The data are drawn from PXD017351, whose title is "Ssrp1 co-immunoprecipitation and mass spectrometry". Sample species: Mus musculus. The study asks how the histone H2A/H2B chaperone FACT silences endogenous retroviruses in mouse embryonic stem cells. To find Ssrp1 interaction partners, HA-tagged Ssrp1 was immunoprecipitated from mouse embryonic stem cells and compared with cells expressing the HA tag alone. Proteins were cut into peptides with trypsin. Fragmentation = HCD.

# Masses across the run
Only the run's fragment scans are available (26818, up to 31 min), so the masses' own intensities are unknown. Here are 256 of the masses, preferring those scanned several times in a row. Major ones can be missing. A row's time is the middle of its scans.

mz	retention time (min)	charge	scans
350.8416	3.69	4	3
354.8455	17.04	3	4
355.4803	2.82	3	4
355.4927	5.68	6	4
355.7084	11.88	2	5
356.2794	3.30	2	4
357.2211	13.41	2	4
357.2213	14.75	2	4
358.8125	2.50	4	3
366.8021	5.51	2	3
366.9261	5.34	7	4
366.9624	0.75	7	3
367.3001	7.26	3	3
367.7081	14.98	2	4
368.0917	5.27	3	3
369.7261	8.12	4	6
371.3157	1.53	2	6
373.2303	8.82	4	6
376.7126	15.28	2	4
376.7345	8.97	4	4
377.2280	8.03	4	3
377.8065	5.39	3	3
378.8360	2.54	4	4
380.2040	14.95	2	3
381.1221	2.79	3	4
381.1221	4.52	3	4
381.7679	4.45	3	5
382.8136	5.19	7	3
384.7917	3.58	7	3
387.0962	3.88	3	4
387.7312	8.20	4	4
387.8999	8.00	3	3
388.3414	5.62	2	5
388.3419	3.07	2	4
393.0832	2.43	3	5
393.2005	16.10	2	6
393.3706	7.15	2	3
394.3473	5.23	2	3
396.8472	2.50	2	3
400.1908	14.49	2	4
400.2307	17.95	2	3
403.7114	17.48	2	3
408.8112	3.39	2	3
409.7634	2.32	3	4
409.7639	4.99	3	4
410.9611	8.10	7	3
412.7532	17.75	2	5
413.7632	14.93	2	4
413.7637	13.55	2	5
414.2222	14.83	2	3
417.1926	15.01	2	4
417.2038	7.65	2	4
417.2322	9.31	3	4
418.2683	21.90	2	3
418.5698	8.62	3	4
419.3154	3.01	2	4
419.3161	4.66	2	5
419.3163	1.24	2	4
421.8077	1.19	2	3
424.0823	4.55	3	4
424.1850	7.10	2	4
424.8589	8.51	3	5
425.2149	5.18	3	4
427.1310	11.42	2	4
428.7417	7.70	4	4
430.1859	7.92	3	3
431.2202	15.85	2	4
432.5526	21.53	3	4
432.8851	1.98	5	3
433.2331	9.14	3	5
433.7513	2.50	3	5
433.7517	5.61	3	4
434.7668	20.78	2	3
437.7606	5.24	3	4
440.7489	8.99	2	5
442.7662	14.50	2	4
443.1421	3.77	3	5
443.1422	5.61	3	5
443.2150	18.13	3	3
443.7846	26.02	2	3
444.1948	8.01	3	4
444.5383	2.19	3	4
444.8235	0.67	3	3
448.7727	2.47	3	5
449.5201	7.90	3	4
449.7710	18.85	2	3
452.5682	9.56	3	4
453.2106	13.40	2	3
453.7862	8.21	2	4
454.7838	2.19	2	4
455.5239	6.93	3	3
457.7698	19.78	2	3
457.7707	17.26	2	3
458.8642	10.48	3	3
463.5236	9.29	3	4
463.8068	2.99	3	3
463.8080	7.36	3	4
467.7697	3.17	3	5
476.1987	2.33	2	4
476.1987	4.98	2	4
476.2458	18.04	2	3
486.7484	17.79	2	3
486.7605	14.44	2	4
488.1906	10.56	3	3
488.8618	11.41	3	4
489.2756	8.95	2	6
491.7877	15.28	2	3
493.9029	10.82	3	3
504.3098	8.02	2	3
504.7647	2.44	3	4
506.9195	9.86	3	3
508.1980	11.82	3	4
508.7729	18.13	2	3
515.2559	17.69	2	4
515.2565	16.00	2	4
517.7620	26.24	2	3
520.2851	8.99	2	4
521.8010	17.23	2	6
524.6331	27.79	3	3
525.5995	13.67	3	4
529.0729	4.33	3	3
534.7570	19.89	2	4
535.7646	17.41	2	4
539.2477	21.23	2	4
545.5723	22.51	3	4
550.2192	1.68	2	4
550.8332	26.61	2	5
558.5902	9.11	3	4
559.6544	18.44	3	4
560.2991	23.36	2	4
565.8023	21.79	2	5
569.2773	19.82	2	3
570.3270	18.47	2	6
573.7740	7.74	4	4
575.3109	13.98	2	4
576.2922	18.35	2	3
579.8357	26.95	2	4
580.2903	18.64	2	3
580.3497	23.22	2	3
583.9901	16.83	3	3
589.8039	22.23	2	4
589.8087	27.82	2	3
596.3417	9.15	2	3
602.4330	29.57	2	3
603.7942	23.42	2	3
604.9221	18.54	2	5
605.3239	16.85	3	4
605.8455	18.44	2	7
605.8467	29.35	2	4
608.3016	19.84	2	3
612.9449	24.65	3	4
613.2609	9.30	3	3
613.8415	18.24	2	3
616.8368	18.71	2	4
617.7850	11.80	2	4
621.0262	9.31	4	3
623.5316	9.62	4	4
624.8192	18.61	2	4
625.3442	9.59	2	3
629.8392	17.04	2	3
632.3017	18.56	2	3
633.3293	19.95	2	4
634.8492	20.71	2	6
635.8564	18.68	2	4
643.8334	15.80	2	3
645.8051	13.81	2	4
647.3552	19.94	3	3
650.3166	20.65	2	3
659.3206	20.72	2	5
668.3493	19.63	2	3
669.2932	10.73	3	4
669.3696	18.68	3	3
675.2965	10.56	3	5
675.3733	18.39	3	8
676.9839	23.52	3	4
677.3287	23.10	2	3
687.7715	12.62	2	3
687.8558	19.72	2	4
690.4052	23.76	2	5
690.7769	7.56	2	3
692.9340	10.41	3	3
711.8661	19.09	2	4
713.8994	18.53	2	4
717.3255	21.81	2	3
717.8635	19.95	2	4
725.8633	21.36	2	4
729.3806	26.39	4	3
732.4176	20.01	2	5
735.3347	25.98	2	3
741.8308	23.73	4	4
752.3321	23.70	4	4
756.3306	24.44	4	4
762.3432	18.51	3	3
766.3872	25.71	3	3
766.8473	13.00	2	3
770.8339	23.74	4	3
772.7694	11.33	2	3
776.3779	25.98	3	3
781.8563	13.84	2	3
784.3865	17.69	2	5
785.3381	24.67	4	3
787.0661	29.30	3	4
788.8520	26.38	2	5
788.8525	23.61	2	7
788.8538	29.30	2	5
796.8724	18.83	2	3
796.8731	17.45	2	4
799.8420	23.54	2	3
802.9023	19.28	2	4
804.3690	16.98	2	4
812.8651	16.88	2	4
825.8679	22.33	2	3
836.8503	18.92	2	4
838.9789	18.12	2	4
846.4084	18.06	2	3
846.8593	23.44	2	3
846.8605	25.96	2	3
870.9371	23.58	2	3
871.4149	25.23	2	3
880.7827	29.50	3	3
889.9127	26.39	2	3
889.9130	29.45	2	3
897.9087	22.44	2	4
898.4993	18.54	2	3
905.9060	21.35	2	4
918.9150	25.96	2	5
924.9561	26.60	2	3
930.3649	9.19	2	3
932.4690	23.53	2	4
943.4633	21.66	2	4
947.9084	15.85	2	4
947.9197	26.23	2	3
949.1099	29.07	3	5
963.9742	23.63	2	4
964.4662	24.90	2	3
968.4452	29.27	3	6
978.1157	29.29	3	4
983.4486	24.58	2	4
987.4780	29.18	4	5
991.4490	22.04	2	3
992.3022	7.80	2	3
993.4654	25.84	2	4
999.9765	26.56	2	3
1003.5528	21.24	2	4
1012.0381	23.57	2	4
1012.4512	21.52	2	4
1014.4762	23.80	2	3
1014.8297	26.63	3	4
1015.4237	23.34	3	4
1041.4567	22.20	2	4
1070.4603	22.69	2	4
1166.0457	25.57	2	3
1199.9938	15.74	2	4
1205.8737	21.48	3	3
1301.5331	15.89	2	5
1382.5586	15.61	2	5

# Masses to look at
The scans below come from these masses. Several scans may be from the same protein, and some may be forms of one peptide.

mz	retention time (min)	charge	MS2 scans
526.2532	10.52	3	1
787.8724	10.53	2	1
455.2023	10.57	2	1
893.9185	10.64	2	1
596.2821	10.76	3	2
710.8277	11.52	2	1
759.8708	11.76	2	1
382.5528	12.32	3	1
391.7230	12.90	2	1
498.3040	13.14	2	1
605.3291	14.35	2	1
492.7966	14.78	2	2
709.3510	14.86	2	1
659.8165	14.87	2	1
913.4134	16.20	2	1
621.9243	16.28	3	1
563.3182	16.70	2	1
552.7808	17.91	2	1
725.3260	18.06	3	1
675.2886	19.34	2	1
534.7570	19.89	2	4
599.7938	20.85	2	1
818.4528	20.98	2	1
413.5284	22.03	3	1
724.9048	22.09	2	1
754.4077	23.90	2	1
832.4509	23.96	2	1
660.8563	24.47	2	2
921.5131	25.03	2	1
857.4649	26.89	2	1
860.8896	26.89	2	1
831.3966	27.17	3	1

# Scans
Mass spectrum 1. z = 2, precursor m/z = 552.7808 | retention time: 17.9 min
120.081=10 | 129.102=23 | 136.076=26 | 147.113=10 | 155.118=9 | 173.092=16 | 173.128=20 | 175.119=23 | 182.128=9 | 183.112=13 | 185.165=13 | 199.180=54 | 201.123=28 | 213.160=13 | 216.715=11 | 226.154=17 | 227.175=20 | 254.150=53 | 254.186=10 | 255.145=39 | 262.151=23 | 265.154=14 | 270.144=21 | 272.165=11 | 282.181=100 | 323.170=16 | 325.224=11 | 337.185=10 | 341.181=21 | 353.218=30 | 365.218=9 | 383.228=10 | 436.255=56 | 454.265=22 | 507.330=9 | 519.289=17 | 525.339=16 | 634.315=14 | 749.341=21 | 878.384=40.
Assignments: y1 175.12; a2 199.18; b2 227.18; y2 262.15; y4 519.29; y5 634.32; y6 749.34; y7 878.38
Best match: LLEDDKESR
Probability correct: 99%
Competing matches: none close
From: Poly [ADP-ribose] polymerase 1 (Parp1, P11103)

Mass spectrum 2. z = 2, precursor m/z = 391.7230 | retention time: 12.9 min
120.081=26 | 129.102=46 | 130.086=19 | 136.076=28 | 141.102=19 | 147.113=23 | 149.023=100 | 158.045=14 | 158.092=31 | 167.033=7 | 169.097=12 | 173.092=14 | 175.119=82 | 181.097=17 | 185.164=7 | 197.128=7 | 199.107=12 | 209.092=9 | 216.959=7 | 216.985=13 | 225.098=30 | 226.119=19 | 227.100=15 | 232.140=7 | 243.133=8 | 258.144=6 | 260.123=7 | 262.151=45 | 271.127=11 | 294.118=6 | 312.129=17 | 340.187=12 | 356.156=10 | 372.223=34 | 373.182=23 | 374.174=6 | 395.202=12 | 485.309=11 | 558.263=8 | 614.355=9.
Assignments: y1-H2O 129.10; y1-NH3 130.09; a2 141.10; y1 147.11; b2 169.10; y2-NH3 258.14; y3 372.22; y4 485.31; y5 614.36
Best match: APELPQK
Probability correct: 99%
Competing matches: none close
From: a variant or close relative of DNA repair protein XRCC1 (Xrcc1, Q60596)

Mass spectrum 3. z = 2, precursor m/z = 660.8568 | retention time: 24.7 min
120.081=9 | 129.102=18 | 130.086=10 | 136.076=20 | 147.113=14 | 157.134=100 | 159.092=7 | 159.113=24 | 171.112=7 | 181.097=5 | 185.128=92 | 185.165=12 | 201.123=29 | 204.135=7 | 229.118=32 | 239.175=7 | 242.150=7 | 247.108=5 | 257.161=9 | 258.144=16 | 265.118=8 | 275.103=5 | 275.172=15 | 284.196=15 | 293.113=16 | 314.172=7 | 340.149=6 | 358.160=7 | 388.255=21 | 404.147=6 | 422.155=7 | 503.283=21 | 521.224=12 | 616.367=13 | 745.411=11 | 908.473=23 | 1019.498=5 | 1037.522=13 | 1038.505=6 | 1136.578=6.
Assignments: y1-H2O 129.10; y1-NH3 130.09; Y immonium 136.08; y1 147.11; a2 157.13; b2 185.13; VE-CO internal 201.12; VE internal 229.12; LQ internal 242.15; y2-H2O 257.16; y2-NH3 258.14; EY-CO internal 265.12; EY-H2O internal 275.10; y2 275.17; b3 284.20; EY internal 293.11; EID-H2O internal 340.15; EID internal 358.16; y3 388.26; EYE-H2O internal 404.15; EYE internal 422.16; y4 503.28; VEYE internal 521.22; y5 616.37; y6 745.41; y7 908.47; y8-H2O 1019.50; y8 1037.52; y9 1136.58
Best match: ALVEYEIDLQK
Probability correct: 99%
Competing matches: none close
From: Poly [ADP-ribose] polymerase 1 (Parp1, P11103)

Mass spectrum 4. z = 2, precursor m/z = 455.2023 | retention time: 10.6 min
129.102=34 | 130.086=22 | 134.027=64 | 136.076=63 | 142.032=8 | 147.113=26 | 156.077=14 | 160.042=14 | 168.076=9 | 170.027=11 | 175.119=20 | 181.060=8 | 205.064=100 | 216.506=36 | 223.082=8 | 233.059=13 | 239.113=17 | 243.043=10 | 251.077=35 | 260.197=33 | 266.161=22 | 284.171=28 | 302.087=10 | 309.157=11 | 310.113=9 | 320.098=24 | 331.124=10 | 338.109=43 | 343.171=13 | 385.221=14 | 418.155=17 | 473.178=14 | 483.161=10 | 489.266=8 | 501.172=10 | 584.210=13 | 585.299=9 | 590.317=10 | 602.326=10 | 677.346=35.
Assignments: y1-H2O 129.10; y1-NH3 130.09; y1 147.11; a2 205.06; b2 233.06; y2 260.20; TND internal 331.12; STND internal 418.16; y4 489.27; y5 590.32; y6 677.35
Best match: AC[+58.0055]STNDLK
Probability correct: 90%
Competing matches: none close
From: Poly [ADP-ribose] polymerase 1 (Parp1, P11103)

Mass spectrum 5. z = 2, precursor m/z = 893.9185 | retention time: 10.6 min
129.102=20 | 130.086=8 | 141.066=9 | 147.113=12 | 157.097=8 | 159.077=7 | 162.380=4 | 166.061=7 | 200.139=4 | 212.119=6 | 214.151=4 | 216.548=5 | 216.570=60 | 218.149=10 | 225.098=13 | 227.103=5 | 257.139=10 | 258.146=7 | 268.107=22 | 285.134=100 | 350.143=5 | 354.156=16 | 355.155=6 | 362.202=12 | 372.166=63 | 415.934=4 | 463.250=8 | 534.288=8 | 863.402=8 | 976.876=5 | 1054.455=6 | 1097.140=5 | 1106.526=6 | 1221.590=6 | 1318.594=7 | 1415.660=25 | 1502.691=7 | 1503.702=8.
Assignments: y1-H2O 129.10; y1-NH3 130.09; y1 147.11; HS internal 225.10; a2 257.14; y2-NH3 258.15; b2 285.13; b3-H2O 354.16; y3 362.20; b3 372.17; y4 463.25; y5 534.29; y8 863.40; y10 1106.53; y12 1318.59; y13 1415.66; y14 1502.69; y14 iso1 1503.70
Best match: FHSPPDKDEAEATSQK
Probability correct: 99%
Competing matches: none close
From: DNA repair protein XRCC1 (Xrcc1, Q60596)

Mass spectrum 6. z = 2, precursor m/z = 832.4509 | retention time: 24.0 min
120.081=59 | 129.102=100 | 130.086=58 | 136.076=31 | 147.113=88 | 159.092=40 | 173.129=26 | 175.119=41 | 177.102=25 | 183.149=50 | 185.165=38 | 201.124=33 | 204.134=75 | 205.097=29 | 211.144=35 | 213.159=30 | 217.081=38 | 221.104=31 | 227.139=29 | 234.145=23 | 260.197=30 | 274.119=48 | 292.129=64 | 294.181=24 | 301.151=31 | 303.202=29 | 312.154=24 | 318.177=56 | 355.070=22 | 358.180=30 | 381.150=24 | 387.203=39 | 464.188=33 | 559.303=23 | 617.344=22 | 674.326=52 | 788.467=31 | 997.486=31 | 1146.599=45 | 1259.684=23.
Assignments: F immonium 120.08; y1-H2O 129.10; y1-NH3 130.09; y1 147.11; a2 177.10; b2 205.10; b3-H2O 274.12; b3 292.13; y2 303.20; b4-H2O 387.20; y10 1146.60; y11 1259.68
Best match: GFSLLSAEDKEALK[Formyl]K
Probability correct: 35%
Competing matches: none close
From: Poly [ADP-ribose] polymerase 1 (Parp1, P11103), if the peptide is right

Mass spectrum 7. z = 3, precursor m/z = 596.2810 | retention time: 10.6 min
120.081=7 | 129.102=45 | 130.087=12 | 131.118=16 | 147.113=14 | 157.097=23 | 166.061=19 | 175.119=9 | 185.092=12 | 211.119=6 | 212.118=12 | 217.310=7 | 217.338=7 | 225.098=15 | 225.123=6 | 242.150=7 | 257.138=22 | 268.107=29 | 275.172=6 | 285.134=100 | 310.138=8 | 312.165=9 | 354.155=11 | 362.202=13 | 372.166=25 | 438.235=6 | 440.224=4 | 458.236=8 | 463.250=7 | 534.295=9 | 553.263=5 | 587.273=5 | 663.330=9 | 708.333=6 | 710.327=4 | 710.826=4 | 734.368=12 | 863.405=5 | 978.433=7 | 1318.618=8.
The same neutral mass as scan 5, in a different charge state and at about the same time. Recurring here: scan 5's b2, b3, y1, y3, y4, y5, y8 and y12.
Assignments: F immonium 120.08; y1-H2O 129.10; y1-NH3 130.09; y1 147.11; SP-CO internal 157.10; SP internal 185.09; HS internal 225.10; a2 257.14; y2 275.17; b2 285.13; PPD internal 310.14; b3-H2O 354.16; y3 362.20; b3 372.17; PPDK internal 438.24; y4 463.25; y5 534.30; PPDKD internal 553.26; y6 663.33; y13²⁺ 708.33; y7 734.37; y8 863.41; y9 978.43; y12 1318.62
Best match: FHSPPDKDEAEATSQK
Probability correct: 99%
Competing matches: none close
From: DNA repair protein XRCC1 (Xrcc1, Q60596)

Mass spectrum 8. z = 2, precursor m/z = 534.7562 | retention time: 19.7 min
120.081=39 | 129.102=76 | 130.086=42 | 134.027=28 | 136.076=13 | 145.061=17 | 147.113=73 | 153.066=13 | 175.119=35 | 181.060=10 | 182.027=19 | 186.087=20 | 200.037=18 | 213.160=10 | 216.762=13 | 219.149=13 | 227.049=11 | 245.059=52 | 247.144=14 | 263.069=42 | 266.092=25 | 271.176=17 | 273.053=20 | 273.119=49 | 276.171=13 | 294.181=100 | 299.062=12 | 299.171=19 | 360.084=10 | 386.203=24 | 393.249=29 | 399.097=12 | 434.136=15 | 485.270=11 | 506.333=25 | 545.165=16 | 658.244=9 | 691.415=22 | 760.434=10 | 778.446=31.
Assignments: F immonium 120.08; y1-H2O 129.10; y1-NH3 130.09; SG internal 145.06; y1 147.11; GQ internal 186.09; LV internal 213.16; VF-CO internal 219.15; VF internal 247.14; a2 263.07; b2-H2O 273.05; SGQ internal 273.12; y2-H2O 276.17; y2 294.18; GQL internal 299.17; b3-H2O 360.08; SGQL internal 386.20; y3 393.25; C[+58.0055]SGQ internal 434.14; y4 506.33; b5-H2O 545.17; b6-H2O 658.24; y6 691.42; y7-H2O 760.43; y7 778.45
Best match: EC[+58.0055]SGQLVFK
Probability correct: 90%
Competing matches: none close
From: Poly [ADP-ribose] polymerase 1 (Parp1, P11103)

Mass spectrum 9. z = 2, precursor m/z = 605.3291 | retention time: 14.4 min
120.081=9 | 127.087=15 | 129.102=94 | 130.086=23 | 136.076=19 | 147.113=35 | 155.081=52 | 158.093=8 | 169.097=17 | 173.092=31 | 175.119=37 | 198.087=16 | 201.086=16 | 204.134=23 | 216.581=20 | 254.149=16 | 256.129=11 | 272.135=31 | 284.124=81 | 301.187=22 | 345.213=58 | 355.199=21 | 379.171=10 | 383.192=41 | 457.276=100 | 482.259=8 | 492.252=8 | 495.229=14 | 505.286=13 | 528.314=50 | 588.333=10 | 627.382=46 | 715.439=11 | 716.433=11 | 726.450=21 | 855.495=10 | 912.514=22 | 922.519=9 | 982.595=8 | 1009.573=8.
Assignments: y1-H2O 129.10; y1-NH3 130.09; y1 147.11; a2 173.09; b2 201.09; y2 204.13; EPG internal 284.12; PGEV internal 383.19; y4 457.28; PGEVV internal 482.26; y10²⁺ 505.29; y5 528.31; y6 627.38; y7 726.45; y8 855.50; y9 912.51; y10 1009.57
Best match: AEPGEVVAPK[Formyl]GK
Probability correct: 90%
Competing matches: none close
From: a variant or close relative of Poly [ADP-ribose] polymerase 1 (Parp1, P11103)

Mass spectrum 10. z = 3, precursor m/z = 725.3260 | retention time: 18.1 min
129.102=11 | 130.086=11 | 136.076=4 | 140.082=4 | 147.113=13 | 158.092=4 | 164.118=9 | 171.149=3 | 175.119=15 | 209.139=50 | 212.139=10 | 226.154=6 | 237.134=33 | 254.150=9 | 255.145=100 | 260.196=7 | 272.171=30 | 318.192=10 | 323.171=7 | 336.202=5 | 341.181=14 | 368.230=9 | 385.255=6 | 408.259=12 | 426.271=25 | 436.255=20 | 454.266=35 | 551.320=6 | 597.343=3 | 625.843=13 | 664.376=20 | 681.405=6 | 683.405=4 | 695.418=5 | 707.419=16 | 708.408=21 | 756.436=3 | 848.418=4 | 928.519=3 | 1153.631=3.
Assignments: y1-H2O 129.10; y1-NH3 130.09; y1 147.11; a2 209.14; b2 237.13; y2 260.20; b3-H2O 318.19; b3 336.20; y7 848.42
Best match: HVVSC[+58.0055]SSQDSTHC[+58.0055]AENLLK
Probability correct: 90%
Competing matches: none close
From: DNA repair protein XRCC1 (Xrcc1, Q60596)

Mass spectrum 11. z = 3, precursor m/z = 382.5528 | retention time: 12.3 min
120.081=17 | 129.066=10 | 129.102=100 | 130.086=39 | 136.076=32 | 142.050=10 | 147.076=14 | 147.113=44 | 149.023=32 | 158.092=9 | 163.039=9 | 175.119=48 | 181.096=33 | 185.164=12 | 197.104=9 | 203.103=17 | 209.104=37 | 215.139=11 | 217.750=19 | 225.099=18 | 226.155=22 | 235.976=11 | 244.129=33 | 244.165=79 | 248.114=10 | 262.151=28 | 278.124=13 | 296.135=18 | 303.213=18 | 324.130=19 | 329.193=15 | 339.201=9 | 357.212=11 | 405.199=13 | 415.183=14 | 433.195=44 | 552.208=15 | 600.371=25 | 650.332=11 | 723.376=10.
Assignments: y1-H2O 129.10; y1-NH3 130.09; y1 147.11; b2 209.10; y2-H2O 226.16; y2 244.17; b3-H2O 278.12; b3 296.14; ISK[Formyl]-H2O internal 339.20; ISK[Formyl] internal 357.21; a4 405.20; b4-H2O 415.18; b4 433.20; y5 600.37
Best match: HASHISK[Formyl]LPK
Probability correct: 85%
Competing matches: none close
From: Poly [ADP-ribose] polymerase 1 (Parp1, P11103)

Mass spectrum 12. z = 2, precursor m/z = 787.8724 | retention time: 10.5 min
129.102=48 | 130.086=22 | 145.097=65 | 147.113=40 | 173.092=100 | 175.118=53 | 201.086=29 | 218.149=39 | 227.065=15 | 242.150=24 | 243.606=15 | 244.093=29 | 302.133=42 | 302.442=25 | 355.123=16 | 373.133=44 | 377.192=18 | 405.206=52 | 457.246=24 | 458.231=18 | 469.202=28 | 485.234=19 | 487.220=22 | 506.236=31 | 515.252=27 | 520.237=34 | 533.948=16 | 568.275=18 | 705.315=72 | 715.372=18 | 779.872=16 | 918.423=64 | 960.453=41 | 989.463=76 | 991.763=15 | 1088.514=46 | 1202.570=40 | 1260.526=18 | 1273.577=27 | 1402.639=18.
Assignments: y1-H2O 129.10; y1-NH3 130.09; a2 145.10; y1 147.11; b2 173.09; AE internal 201.09; QD internal 244.09; b3 302.13; y5 405.21; b6-H2O 469.20; b6 487.22; y6 520.24; b7-H2O 568.28; y8 705.32; y10 918.42; y11 989.46; y12 1088.51; y14 1202.57; y16 1402.64
Best match: TAEAGGVAGK[Formyl]GQDGSGGK
Probability correct: 90%
Competing matches: none close
From: Poly [ADP-ribose] polymerase 1 (Parp1, P11103)

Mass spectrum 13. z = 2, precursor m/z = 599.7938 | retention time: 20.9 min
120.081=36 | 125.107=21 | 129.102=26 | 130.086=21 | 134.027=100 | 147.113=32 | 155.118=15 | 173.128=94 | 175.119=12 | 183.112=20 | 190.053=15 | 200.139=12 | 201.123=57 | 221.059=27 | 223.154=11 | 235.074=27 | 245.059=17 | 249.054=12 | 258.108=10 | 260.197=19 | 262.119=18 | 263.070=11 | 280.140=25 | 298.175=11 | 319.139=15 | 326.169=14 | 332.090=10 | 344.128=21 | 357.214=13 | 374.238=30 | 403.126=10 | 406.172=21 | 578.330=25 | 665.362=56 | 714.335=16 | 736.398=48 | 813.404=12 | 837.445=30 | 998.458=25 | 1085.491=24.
Assignments: F immonium 120.08; y1-H2O 129.10; y1-NH3 130.09; y1 147.11; a2 173.13; b2-H2O 183.11; b2 201.12; SC[+58.0055]-CO internal 221.06; C[+58.0055]T-CO internal 235.07; C[+58.0055]T-H2O internal 245.06; SC[+58.0055] internal 249.05; y2 260.20; FN internal 262.12; C[+58.0055]T internal 263.07; GFN internal 319.14; b3-H2O 344.13; y3-NH3 357.21; y3 374.24; SGFN internal 406.17; y5 578.33; y6 665.36; y7 736.40; y8 837.45; y9 998.46; y10 1085.49
Best match: LSC[+58.0055]TASGFNIK
Probability correct: 90%
Competing matches: none close
From: Igh protein (Igh, Q505N9)

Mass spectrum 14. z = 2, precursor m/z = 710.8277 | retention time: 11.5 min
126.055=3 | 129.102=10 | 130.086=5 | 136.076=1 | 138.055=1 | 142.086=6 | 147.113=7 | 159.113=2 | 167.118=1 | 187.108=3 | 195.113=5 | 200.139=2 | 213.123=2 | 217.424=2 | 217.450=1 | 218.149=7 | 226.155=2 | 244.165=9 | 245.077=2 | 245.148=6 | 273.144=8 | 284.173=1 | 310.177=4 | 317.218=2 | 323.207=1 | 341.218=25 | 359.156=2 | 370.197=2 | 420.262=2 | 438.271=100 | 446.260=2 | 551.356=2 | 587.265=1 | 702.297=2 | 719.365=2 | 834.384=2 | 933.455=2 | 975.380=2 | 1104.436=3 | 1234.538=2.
Assignments: y1-H2O 129.10; y1-NH3 130.09; y1 147.11; a1 159.11; y2-H2O 200.14; y2 218.15; y3 317.22; b3 359.16; y4 446.26; b5 587.27; b6 702.30; y7 719.37; y8 834.38; y9 933.46; b9 975.38; b10 1104.44; y12 1234.54
Best match: K[Carboxymethyl]GDEVDGTDEVAK
Probability correct: 75%
Competing matches: none close
From: Poly [ADP-ribose] polymerase 1 (Parp1, P11103), if the peptide is right

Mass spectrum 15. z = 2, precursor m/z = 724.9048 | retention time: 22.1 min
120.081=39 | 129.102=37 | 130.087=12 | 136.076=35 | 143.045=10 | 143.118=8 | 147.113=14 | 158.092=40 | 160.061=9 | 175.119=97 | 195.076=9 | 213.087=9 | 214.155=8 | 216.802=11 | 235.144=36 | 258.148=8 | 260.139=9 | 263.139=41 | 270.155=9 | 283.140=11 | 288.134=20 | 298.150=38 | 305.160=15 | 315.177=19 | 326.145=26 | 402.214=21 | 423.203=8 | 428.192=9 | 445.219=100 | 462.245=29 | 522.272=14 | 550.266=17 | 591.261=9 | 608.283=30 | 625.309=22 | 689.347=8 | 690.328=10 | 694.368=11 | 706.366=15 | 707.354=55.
Assignments: y1-H2O 129.10; y1-NH3 130.09; Y immonium 136.08; y1 147.11; y2-NH3 258.15; b9-H2O²⁺ 522.27
Best match: KALVEYEIDLQK
Probability correct: 60%
Competing matches: none close
From: Poly [ADP-ribose] polymerase 1 (Parp1, P11103), if the peptide is right

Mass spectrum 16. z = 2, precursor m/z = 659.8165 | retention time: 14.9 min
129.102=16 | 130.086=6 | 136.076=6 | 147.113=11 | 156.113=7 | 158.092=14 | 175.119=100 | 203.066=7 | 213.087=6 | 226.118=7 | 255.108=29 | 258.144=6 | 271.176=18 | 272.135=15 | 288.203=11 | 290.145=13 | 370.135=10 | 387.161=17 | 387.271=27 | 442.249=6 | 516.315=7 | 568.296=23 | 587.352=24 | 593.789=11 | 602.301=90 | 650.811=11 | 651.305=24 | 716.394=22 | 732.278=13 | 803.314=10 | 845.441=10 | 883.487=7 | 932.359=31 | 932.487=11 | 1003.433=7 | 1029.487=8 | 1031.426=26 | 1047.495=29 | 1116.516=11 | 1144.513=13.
Assignments: y1-NH3 158.09; y1 175.12; DS internal 203.07; b2-NH3 255.11; y2-NH3 271.18; b2 272.14; y2 288.20; b3-NH3 370.14; b3 387.16; y3 387.27; y4 516.32; y5 587.35; y10-NH3²⁺ 593.79; y10²⁺ 602.30; precursor-H2O²⁺ 650.81; precursor-NH3²⁺ 651.31; y6 716.39; b6 732.28; b7 803.31; y7 845.44; b8 932.36; a9 1003.43; y9-H2O 1029.49; b9 1031.43; y9 1047.50; a10 1116.52; b10 1144.51
Best match: DRDSEEAEVIR
Probability correct: 99%
Competing matches: none close
From: Poly [ADP-ribose] polymerase 1 (Parp1, P11103)

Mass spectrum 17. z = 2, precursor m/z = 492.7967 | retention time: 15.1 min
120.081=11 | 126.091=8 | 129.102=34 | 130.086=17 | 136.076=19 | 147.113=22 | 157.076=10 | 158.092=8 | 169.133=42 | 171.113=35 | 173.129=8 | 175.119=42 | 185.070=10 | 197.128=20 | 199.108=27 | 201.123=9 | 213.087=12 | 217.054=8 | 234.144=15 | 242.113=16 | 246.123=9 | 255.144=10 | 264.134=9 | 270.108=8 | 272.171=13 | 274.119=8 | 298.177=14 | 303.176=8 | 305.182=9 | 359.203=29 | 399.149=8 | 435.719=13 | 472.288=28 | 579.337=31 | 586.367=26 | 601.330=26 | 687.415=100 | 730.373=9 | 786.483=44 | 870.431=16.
Assignments: y1-NH3 158.09; a2 171.11; y1 175.12; b2 199.11; b3 298.18; y6 586.37; y7 687.42; y8 786.48
Best match: TPVTALAVGR
Probability correct: 90%
Competing matches: none close
From: Protein cramped-like (Cramp1, Q6PG95)

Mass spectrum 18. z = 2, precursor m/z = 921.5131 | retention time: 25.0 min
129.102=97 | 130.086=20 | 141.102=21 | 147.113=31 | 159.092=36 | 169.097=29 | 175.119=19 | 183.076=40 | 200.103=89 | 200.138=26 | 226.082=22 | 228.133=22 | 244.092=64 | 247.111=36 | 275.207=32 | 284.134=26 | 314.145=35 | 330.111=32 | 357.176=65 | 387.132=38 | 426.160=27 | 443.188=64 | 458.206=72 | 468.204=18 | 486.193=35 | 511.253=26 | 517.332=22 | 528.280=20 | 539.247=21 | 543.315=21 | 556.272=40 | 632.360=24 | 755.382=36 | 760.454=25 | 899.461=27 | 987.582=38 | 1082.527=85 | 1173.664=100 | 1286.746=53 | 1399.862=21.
Assignments: y1-H2O 129.10; y1-NH3 130.09; y1 147.11; W immonium 159.09; b2-NH3 183.08; b2 200.10; NI-CO internal 200.14; NE-H2O internal 226.08; NI internal 228.13; NE internal 244.09; y2 275.21; b3 314.15; NEL internal 357.18; b4-NH3 426.16; b4 443.19; y4 517.33; a5 528.28; b5-NH3 539.25; b5 556.27; y5 632.36; y6 760.45; y8 987.58; y9 1173.66; y10 1286.75
Best match: AQNELIWNIKDELKK
Probability correct: 99%
Competing matches: none close
From: Poly [ADP-ribose] polymerase 1 (Parp1, P11103)

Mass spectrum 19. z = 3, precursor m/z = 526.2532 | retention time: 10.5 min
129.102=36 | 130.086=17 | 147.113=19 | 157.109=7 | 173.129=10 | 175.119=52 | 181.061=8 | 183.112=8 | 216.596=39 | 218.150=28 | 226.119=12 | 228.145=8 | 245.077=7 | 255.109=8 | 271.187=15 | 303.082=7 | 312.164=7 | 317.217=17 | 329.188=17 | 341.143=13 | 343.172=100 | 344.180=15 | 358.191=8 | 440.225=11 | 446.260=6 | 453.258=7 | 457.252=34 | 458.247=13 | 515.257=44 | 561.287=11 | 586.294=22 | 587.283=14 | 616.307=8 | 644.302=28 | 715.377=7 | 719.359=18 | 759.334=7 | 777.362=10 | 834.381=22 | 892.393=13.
Assignments: y1-H2O 129.10; y1-NH3 130.09; y1 147.11; y2 218.15; y3 317.22; y4 446.26; b4 515.26; y5 561.29; a5 616.31; b5 644.30; y7 719.36; y8 834.38
Best match: RK[Carboxymethyl]GDEVDGTDEVAK
Probability correct: 60%
Competing matches: none close
From: Poly [ADP-ribose] polymerase 1 (Parp1, P11103), if the peptide is right

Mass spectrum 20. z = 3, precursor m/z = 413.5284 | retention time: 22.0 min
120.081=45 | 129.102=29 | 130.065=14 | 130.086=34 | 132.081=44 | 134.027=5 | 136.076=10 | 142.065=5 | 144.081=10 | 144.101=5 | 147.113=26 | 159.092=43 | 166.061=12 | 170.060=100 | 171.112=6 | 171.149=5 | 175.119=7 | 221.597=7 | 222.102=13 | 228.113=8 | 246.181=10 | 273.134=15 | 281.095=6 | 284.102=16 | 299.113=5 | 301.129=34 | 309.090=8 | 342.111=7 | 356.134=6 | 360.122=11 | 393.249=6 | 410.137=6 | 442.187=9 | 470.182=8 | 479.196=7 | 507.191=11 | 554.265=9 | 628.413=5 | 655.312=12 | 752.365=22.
Assignments: F immonium 120.08; y1-H2O 129.10; y1-NH3 130.09; Y immonium 136.08; y1 147.11; W immonium 159.09; y2 246.18; PTC[+58.0055]-H2O internal 342.11; PTC[+58.0055] internal 360.12; y3 393.25; TC[+58.0055]F internal 410.14; PTC[+58.0055]F internal 507.19; y4 554.27; y5 655.31; y6 752.37
Best match: WYHPTC[+58.0055]FVK
Probability correct: 90%
Competing matches: none close
From: Poly [ADP-ribose] polymerase 1 (Parp1, P11103)

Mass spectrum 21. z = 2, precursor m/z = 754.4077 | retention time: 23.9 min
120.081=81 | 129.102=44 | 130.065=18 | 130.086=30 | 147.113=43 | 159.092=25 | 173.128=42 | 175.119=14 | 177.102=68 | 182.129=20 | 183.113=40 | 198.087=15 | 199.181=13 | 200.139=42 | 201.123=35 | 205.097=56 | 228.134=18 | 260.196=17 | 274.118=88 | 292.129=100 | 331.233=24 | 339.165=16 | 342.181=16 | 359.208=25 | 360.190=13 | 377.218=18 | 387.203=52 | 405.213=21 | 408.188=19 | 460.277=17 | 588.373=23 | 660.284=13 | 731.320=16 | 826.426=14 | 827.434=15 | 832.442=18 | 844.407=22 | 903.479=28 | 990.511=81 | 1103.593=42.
Assignments: F immonium 120.08; y1-H2O 129.10; y1-NH3 130.09; y1 147.11; SL-CO internal 173.13; a2 177.10; SL-H2O internal 183.11; SL internal 201.12; b2 205.10; y2 260.20; b3-H2O 274.12; b3 292.13; y3 331.23; a4 377.22; b4-H2O 387.20; b4 405.21; y4 460.28; y5 588.37; y7 832.44; y8 903.48; y9 990.51; y10 1103.59
Best match: GFSLLSAEDKEALK
Probability correct: 99%
Competing matches: none close
From: Poly [ADP-ribose] polymerase 1 (Parp1, P11103)

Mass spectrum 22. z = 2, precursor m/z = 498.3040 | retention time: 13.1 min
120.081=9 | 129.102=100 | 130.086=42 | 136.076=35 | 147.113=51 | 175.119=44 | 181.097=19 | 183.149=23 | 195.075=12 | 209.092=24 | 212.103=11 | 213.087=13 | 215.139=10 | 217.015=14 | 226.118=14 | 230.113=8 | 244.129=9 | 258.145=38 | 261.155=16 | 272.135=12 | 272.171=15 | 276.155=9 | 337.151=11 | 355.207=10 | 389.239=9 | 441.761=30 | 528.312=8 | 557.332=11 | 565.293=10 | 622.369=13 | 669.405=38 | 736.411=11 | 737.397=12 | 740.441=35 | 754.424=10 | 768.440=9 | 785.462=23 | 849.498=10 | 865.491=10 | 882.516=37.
Assignments: y1-H2O 129.10; y1-NH3 130.09; y1 147.11; a2 183.15; y2-NH3 244.13; y2 261.16; PTR internal 355.21; y8²⁺ 441.76; y5 528.31; b6 622.37; y7-NH3 768.44; y7 785.46; b8 849.50; y8-NH3 865.49; y8 882.52
Best match: LPTRPGLNK
Probability correct: 99%
Competing matches: none close
From: Histone deacetylase complex subunit SAP30 (Sap30, O88574)

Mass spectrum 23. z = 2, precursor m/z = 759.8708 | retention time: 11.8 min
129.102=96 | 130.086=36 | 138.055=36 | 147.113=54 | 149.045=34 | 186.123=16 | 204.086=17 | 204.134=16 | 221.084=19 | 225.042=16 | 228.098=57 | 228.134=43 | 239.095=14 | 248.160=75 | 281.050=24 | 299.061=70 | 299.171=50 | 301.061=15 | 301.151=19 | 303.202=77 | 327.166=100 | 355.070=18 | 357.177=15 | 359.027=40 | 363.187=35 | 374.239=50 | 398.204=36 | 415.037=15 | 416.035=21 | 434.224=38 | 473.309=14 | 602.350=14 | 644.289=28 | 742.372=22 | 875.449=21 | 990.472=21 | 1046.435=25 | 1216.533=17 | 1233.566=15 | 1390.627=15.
Assignments: y1-H2O 129.10; y1-NH3 130.09; y1 147.11; b2 186.12; b3 301.15; y2 303.20; y3 374.24; y4 473.31; y5 602.35; b6 644.29; y8 875.45; y9 990.47; b10 1046.44; b12 1216.53; y13 1390.63
Best match: KGDEVDGTDEVAK[Formyl]K
Probability correct: 90%
Competing matches: none close
From: Poly [ADP-ribose] polymerase 1 (Parp1, P11103)

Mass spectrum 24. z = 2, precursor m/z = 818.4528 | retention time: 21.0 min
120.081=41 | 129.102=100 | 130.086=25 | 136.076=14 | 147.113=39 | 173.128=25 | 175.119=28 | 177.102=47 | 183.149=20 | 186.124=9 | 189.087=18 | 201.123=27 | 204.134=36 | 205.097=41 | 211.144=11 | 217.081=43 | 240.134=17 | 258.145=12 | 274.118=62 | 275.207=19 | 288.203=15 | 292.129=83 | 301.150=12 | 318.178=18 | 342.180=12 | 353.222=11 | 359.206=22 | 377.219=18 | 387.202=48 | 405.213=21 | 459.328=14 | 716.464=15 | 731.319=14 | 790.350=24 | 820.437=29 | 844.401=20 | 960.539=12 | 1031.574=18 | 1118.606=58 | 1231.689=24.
Relative to scan 21, this peptide measures about 128.09 Da heavier. Recurring here: that scan's b2, b3, b4 and y1. Moved by the same mass: that scan's y3 to 459.33 (y4 here), y5 to 716.46 (y6 here), y7 to 960.54 (y8 here), y8 to 1031.57 (y9 here), y9 to 1118.61 (y10 here).
Assignments: F immonium 120.08; y1-H2O 129.10; y1-NH3 130.09; y1 147.11; SL-CO internal 173.13; a2 177.10; SL internal 201.12; b2 205.10; KE-H2O internal 240.13; KE internal 258.15; b3-H2O 274.12; y2 275.21; b3 292.13; a4 377.22; b4-H2O 387.20; b4 405.21; y4 459.33; y6 716.46; y8 960.54; y9 1031.57; y10 1118.61; y11 1231.69
Best match: GFSLLSAEDKEALKK
Probability correct: 99%
Competing matches: none close
From: Poly [ADP-ribose] polymerase 1 (Parp1, P11103)

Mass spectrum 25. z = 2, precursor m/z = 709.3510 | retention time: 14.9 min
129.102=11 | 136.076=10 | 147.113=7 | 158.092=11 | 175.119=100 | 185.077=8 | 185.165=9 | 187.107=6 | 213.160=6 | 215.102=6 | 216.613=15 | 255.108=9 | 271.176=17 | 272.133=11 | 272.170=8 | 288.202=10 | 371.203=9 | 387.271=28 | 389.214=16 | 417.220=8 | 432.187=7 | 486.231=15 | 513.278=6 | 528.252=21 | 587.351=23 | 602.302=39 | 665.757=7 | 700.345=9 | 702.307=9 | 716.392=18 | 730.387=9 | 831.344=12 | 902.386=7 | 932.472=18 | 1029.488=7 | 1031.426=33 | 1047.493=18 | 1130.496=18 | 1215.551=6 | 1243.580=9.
Compared with scan 16, this peptide measures about 99.07 Da heavier. The peaks in common include that scan's y1, y2, y3, y5, y6, y9 and y10²⁺. Shifted by that mass: that scan's b2 to 371.20 (b3 here), b3 to 486.23 (b4 here), b6 to 831.34 (b7 here), b7 to 902.39 (b8 here), b8 to 1031.43 (b9 here).
Assignments: y1-NH3 158.09; y1 175.12; VI-CO internal 185.17; a2 187.11; VI internal 213.16; b2 215.10; y2-NH3 271.18; DR internal 272.13; y2 288.20; b3 371.20; y3 387.27; b4 486.23; y5 587.35; y10²⁺ 602.30; precursor-H2O²⁺ 700.35; b6 702.31; y6 716.39; b7 831.34; b8 902.39; y8 932.47; y9-H2O 1029.49; b9 1031.43; y9 1047.49; b10 1130.50; b11 1243.58
Best match: VDRDSEEAEVIR
Probability correct: 99%
Competing matches: none close
From: Poly [ADP-ribose] polymerase 1 (Parp1, P11103)

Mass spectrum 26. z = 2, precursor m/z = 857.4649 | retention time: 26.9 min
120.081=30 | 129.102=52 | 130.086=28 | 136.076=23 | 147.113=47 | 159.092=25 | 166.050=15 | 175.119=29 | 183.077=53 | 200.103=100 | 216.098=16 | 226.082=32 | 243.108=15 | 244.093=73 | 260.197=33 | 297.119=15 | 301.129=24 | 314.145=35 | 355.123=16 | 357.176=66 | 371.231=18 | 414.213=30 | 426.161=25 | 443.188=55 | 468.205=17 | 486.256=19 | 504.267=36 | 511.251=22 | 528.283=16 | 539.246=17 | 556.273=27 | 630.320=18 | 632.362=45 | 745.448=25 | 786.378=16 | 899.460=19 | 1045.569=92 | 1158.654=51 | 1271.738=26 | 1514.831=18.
Against scan 18, this peptide measures about 128.10 Da lighter. Recurring here: scan 18's b2, b3, b4, b5 and y1. Moved by the same mass: scan 18's y5 to 504.27 (y4 here), y6 to 632.36 (y5 here), y9 to 1045.57 (y8 here), y10 to 1158.65 (y9 here).
Assignments: y1-H2O 129.10; y1-NH3 130.09; y1 147.11; W immonium 159.09; b2-NH3 183.08; b2 200.10; NE-CO internal 216.10; NE-H2O internal 226.08; QN internal 243.11; NE internal 244.09; y2 260.20; b3-NH3 297.12; WN internal 301.13; b3 314.15; NEL internal 357.18; y3-H2O 371.23; IWN internal 414.21; b4-NH3 426.16; b4 443.19; y4-H2O 486.26; y4 504.27; b5-NH3 539.25; b5 556.27; y5 632.36; y6 745.45; y8 1045.57; y9 1158.65; y10 1271.74; y12 1514.83
Best match: AQNELIWNIKDELK
Probability correct: 99%
Competing matches: none close
From: Poly [ADP-ribose] polymerase 1 (Parp1, P11103)

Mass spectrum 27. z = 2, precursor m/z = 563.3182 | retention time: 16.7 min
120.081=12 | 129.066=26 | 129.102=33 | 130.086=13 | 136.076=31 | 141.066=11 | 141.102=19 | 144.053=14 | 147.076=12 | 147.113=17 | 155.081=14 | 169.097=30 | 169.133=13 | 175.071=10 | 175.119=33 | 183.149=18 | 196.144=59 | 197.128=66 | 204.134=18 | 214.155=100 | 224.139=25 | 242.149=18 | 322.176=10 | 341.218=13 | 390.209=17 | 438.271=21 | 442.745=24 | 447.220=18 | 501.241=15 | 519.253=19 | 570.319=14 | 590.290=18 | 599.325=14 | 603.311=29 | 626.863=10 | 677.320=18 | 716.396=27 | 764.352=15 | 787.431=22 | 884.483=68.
Assignments: y1-H2O 129.10; y1-NH3 130.09; PA-CO internal 141.10; y1 147.11; PA internal 169.10; y2 204.13; a2 214.16; b2-H2O 224.14; b2 242.15; b3-NH3 322.18; AIK[Formyl] internal 341.22; PAIK[Formyl] internal 438.27; y8²⁺ 442.75; y4 447.22; y5 603.31; y6 716.40; y7 787.43; y8 884.48
Best match: QLPAIK[Formyl]NEGK
Probability correct: 90%
Competing matches: none close
From: Poly [ADP-ribose] polymerase 1 (Parp1, P11103)

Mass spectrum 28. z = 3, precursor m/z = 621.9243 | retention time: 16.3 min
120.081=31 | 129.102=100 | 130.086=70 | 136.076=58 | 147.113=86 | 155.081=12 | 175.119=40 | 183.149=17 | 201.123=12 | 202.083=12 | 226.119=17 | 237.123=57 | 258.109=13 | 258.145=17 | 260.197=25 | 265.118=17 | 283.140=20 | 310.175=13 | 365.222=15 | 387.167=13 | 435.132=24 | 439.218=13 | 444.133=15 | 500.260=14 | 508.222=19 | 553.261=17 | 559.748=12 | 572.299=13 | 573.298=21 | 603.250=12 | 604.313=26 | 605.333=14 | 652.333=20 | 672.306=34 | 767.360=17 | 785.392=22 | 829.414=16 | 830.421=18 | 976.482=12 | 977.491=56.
Assignments: y1-H2O 129.10; y1-NH3 130.09; Y immonium 136.08; y1 147.11; b3 202.08; y2-H2O 258.15; b9-H2O²⁺ 435.13; y3 439.22; b9²⁺ 444.13; y4 553.26; y5 652.33; y6 767.36; y8 977.49
Best match: GGSDDSSKDPIDVNYEK, carrying a calcium ion in place of two protons (+37.947 Da) at an undetermined site
Probability correct: 40%
Competing matches: none close
From: Poly [ADP-ribose] polymerase 1 (Parp1, P11103), if the peptide is right

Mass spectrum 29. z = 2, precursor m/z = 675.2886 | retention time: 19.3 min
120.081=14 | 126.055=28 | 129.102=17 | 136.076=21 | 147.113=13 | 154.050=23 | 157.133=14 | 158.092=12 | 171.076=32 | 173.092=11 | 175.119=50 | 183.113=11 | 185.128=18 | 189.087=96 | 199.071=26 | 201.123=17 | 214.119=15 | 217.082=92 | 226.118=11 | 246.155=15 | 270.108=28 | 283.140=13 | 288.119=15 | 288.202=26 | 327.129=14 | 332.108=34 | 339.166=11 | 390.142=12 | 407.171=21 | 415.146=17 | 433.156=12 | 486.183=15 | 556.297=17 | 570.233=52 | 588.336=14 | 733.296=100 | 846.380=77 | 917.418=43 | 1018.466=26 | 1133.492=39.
Assignments: Y immonium 136.08; AL-CO internal 157.13; y1-NH3 158.09; TA internal 173.09; y1 175.12; AL internal 185.13; a2 189.09; b2-H2O 199.07; b2 217.08; y2 246.16; DTA-H2O internal 270.11; DTA internal 288.12; b3 332.11; y3-NH3 390.14; y3 407.17; b4-H2O 415.15; b4 433.16; b5-H2O 486.18; y4 570.23; y5 733.30; y6 846.38; y7 917.42; y8 1018.47; y9 1133.49
Best match: SEDTALYYC[+58.0055]AR
Probability correct: 45%
Competing matches: SEDTAIYYC[+58.0055]AR (prob. 45%)
The I/L forms fit the peaks equally well.
From: Igh protein (Igh, Q505N9)

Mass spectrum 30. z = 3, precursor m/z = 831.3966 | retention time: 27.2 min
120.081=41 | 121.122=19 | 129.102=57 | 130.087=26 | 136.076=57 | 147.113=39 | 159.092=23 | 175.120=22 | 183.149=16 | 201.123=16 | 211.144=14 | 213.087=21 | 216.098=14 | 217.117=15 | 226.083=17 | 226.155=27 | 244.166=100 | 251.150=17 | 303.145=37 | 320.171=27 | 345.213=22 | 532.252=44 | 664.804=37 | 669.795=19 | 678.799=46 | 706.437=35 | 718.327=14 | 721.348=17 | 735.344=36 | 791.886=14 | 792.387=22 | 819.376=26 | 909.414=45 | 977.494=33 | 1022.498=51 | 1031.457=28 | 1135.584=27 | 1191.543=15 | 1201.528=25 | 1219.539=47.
Assignments: F immonium 120.08; y1-H2O 129.10; y1-NH3 130.09; Y immonium 136.08; y1 147.11; W immonium 159.09; PD internal 213.09; NT internal 216.10; y2-H2O 226.16; y2 244.17; HL internal 251.15; b2-NH3 303.15; b2 320.17; y3 345.21; b4 532.25; b11-H2O²⁺ 669.80; b11²⁺ 678.80; b5 718.33; b12²⁺ 735.34; b13²⁺ 791.89; b13²⁺ iso1 792.39; b6 819.38; y8 909.41; y9 1022.50; b8 1031.46; y10 1135.58; a10 1191.54; b10-H2O 1201.53; b10 1219.54
Best match: YRPDWTPDSTHLIC[+58.0055]AFANTPK picked at isotope +1
Probability correct: 90%
Competing matches: none close
From: DNA repair protein XRCC1 (Xrcc1, Q60596)

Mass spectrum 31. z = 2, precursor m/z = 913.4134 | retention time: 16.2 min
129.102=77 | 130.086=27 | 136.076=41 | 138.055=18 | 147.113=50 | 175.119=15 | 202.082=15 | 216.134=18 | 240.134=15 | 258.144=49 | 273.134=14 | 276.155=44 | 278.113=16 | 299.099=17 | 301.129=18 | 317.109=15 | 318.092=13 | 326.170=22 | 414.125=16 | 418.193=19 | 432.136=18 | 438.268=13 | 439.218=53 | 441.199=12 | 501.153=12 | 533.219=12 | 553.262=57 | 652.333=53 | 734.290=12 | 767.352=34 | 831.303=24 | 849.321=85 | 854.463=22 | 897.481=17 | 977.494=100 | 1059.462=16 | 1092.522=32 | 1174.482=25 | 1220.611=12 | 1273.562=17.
Assignments: y1-H2O 129.10; y1-NH3 130.09; Y immonium 136.08; y1 147.11; b3 202.08; SK internal 216.13; y2-H2O 258.14; y2 276.16; NY internal 278.11; b4-H2O 299.10; b4 317.11; SDD internal 318.09; DPI internal 326.17; b5-H2O 414.13; DSSK internal 418.19; b5 432.14; y3 439.22; DPID internal 441.20; b6-H2O 501.15; y4 553.26; y5 652.33; b8 734.29; y6 767.35; b9-H2O 831.30; b9 849.32; y8 977.49; b11 1059.46; y9 1092.52; b12 1174.48; y10 1220.61; b13 1273.56
Best match: GGSDDSSKDPIDVNYEK
Probability correct: 99%
Competing matches: none close
From: Poly [ADP-ribose] polymerase 1 (Parp1, P11103)

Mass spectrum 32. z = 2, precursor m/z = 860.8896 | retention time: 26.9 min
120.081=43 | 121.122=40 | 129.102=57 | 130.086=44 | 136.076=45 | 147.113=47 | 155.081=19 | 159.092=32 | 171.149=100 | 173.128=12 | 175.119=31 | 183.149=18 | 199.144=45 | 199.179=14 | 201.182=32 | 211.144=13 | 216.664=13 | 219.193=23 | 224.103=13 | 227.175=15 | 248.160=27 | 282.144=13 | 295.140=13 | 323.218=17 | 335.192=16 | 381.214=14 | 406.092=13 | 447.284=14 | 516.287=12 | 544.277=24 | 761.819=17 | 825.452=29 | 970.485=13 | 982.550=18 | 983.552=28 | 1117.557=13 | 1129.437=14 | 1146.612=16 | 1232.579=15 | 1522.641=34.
Assignments: F immonium 120.08; y1-H2O 129.10; y1-NH3 130.09; y1 147.11; a2 171.15; b2 199.14; y2 248.16; y3 335.19; C[+58.0055]ED internal 406.09; y13²⁺ 761.82; y9 970.49; y10 1117.56; b9 1129.44; y11 1232.58; y13 1522.64
Best match: VVC[Carboxymethyl]EDFLQDVSASTK with a sodium ion in place of a proton (+21.982 Da) (unlocalised)
Probability correct: 40%
Competing matches: none close
From: a variant or close relative of Poly [ADP-ribose] polymerase 1 (Parp1, P11103), if the peptide is right

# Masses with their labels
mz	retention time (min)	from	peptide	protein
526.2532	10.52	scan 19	RK[Carboxymethyl]GDEVDGTDEVAK (uncertain)	Parp1, if the peptide is right
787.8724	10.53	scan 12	TAEAGGVAGK[Formyl]GQDGSGGK	Parp1
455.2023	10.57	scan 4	AC[+58.0055]STNDLK	Parp1
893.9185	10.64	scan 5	FHSPPDKDEAEATSQK	Xrcc1
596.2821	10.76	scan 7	FHSPPDKDEAEATSQK	Xrcc1
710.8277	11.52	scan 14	K[Carboxymethyl]GDEVDGTDEVAK (uncertain)	Parp1, if the peptide is right
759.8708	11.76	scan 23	KGDEVDGTDEVAK[Formyl]K	Parp1
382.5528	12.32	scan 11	HASHISK[Formyl]LPK	Parp1
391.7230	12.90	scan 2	APELPQK	a variant or close relative of Xrcc1
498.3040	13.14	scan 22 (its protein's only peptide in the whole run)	LPTRPGLNK	Sap30 (rests on one peptide)
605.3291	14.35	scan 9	AEPGEVVAPK[Formyl]GK	a variant or close relative of Parp1
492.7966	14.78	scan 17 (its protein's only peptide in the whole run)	TPVTALAVGR	Cramp1 (rests on one peptide)
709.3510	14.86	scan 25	VDRDSEEAEVIR	Parp1
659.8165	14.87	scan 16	DRDSEEAEVIR	Parp1
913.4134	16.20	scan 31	GGSDDSSKDPIDVNYEK	Parp1
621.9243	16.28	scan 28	GGSDDSSKDPIDVNYEK plus a calcium ion in place of two protons (+37.947 Da), site not determined (only a guess)	Parp1, if the peptide is right
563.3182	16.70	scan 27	QLPAIK[Formyl]NEGK	Parp1
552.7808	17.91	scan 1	LLEDDKESR	Parp1
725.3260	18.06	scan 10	HVVSC[+58.0055]SSQDSTHC[+58.0055]AENLLK	Xrcc1
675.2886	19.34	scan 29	SEDTALYYC[+58.0055]AR (I or L uncertain)	Igh
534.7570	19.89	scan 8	EC[+58.0055]SGQLVFK	Parp1
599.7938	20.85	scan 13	LSC[+58.0055]TASGFNIK	Igh
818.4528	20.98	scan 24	GFSLLSAEDKEALKK	Parp1
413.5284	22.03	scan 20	WYHPTC[+58.0055]FVK	Parp1
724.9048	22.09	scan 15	KALVEYEIDLQK (uncertain)	Parp1, if the peptide is right
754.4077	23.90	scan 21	GFSLLSAEDKEALK	Parp1
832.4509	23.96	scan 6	GFSLLSAEDKEALK[Formyl]K (only a guess)	Parp1, if the peptide is right
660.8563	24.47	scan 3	ALVEYEIDLQK	Parp1
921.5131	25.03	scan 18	AQNELIWNIKDELKK	Parp1
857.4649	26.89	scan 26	AQNELIWNIKDELK	Parp1
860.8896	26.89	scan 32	VVC[Carboxymethyl]EDFLQDVSASTK + a sodium ion in place of a proton (+21.982 Da) (site open) (only a guess)	a variant or close relative of Parp1, if the peptide is right
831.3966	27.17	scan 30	YRPDWTPDSTHLIC[+58.0055]AFANTPK picked at isotope +1	Xrcc1

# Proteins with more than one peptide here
- Scans 1, 3, 4, 8, 9, 11, 12, 16, 18, 20, 21, 23, 24, 25, 26, 27 and 31: 17 peptides of Poly [ADP-ribose] polymerase 1 (Parp1, P11103) or of its close relatives. Scans 6, 14, 15, 19, 28 and 32 may belong here too.
- Scans 2, 5, 7, 10 and 30: 4 peptides of DNA repair protein XRCC1 (Xrcc1, Q60596) or of its close relatives.
- Scans 13 and 29: 2 peptides of Igh protein (Igh, Q505N9). These scans cover residues 39-49 and 107-117 of its 468 residues.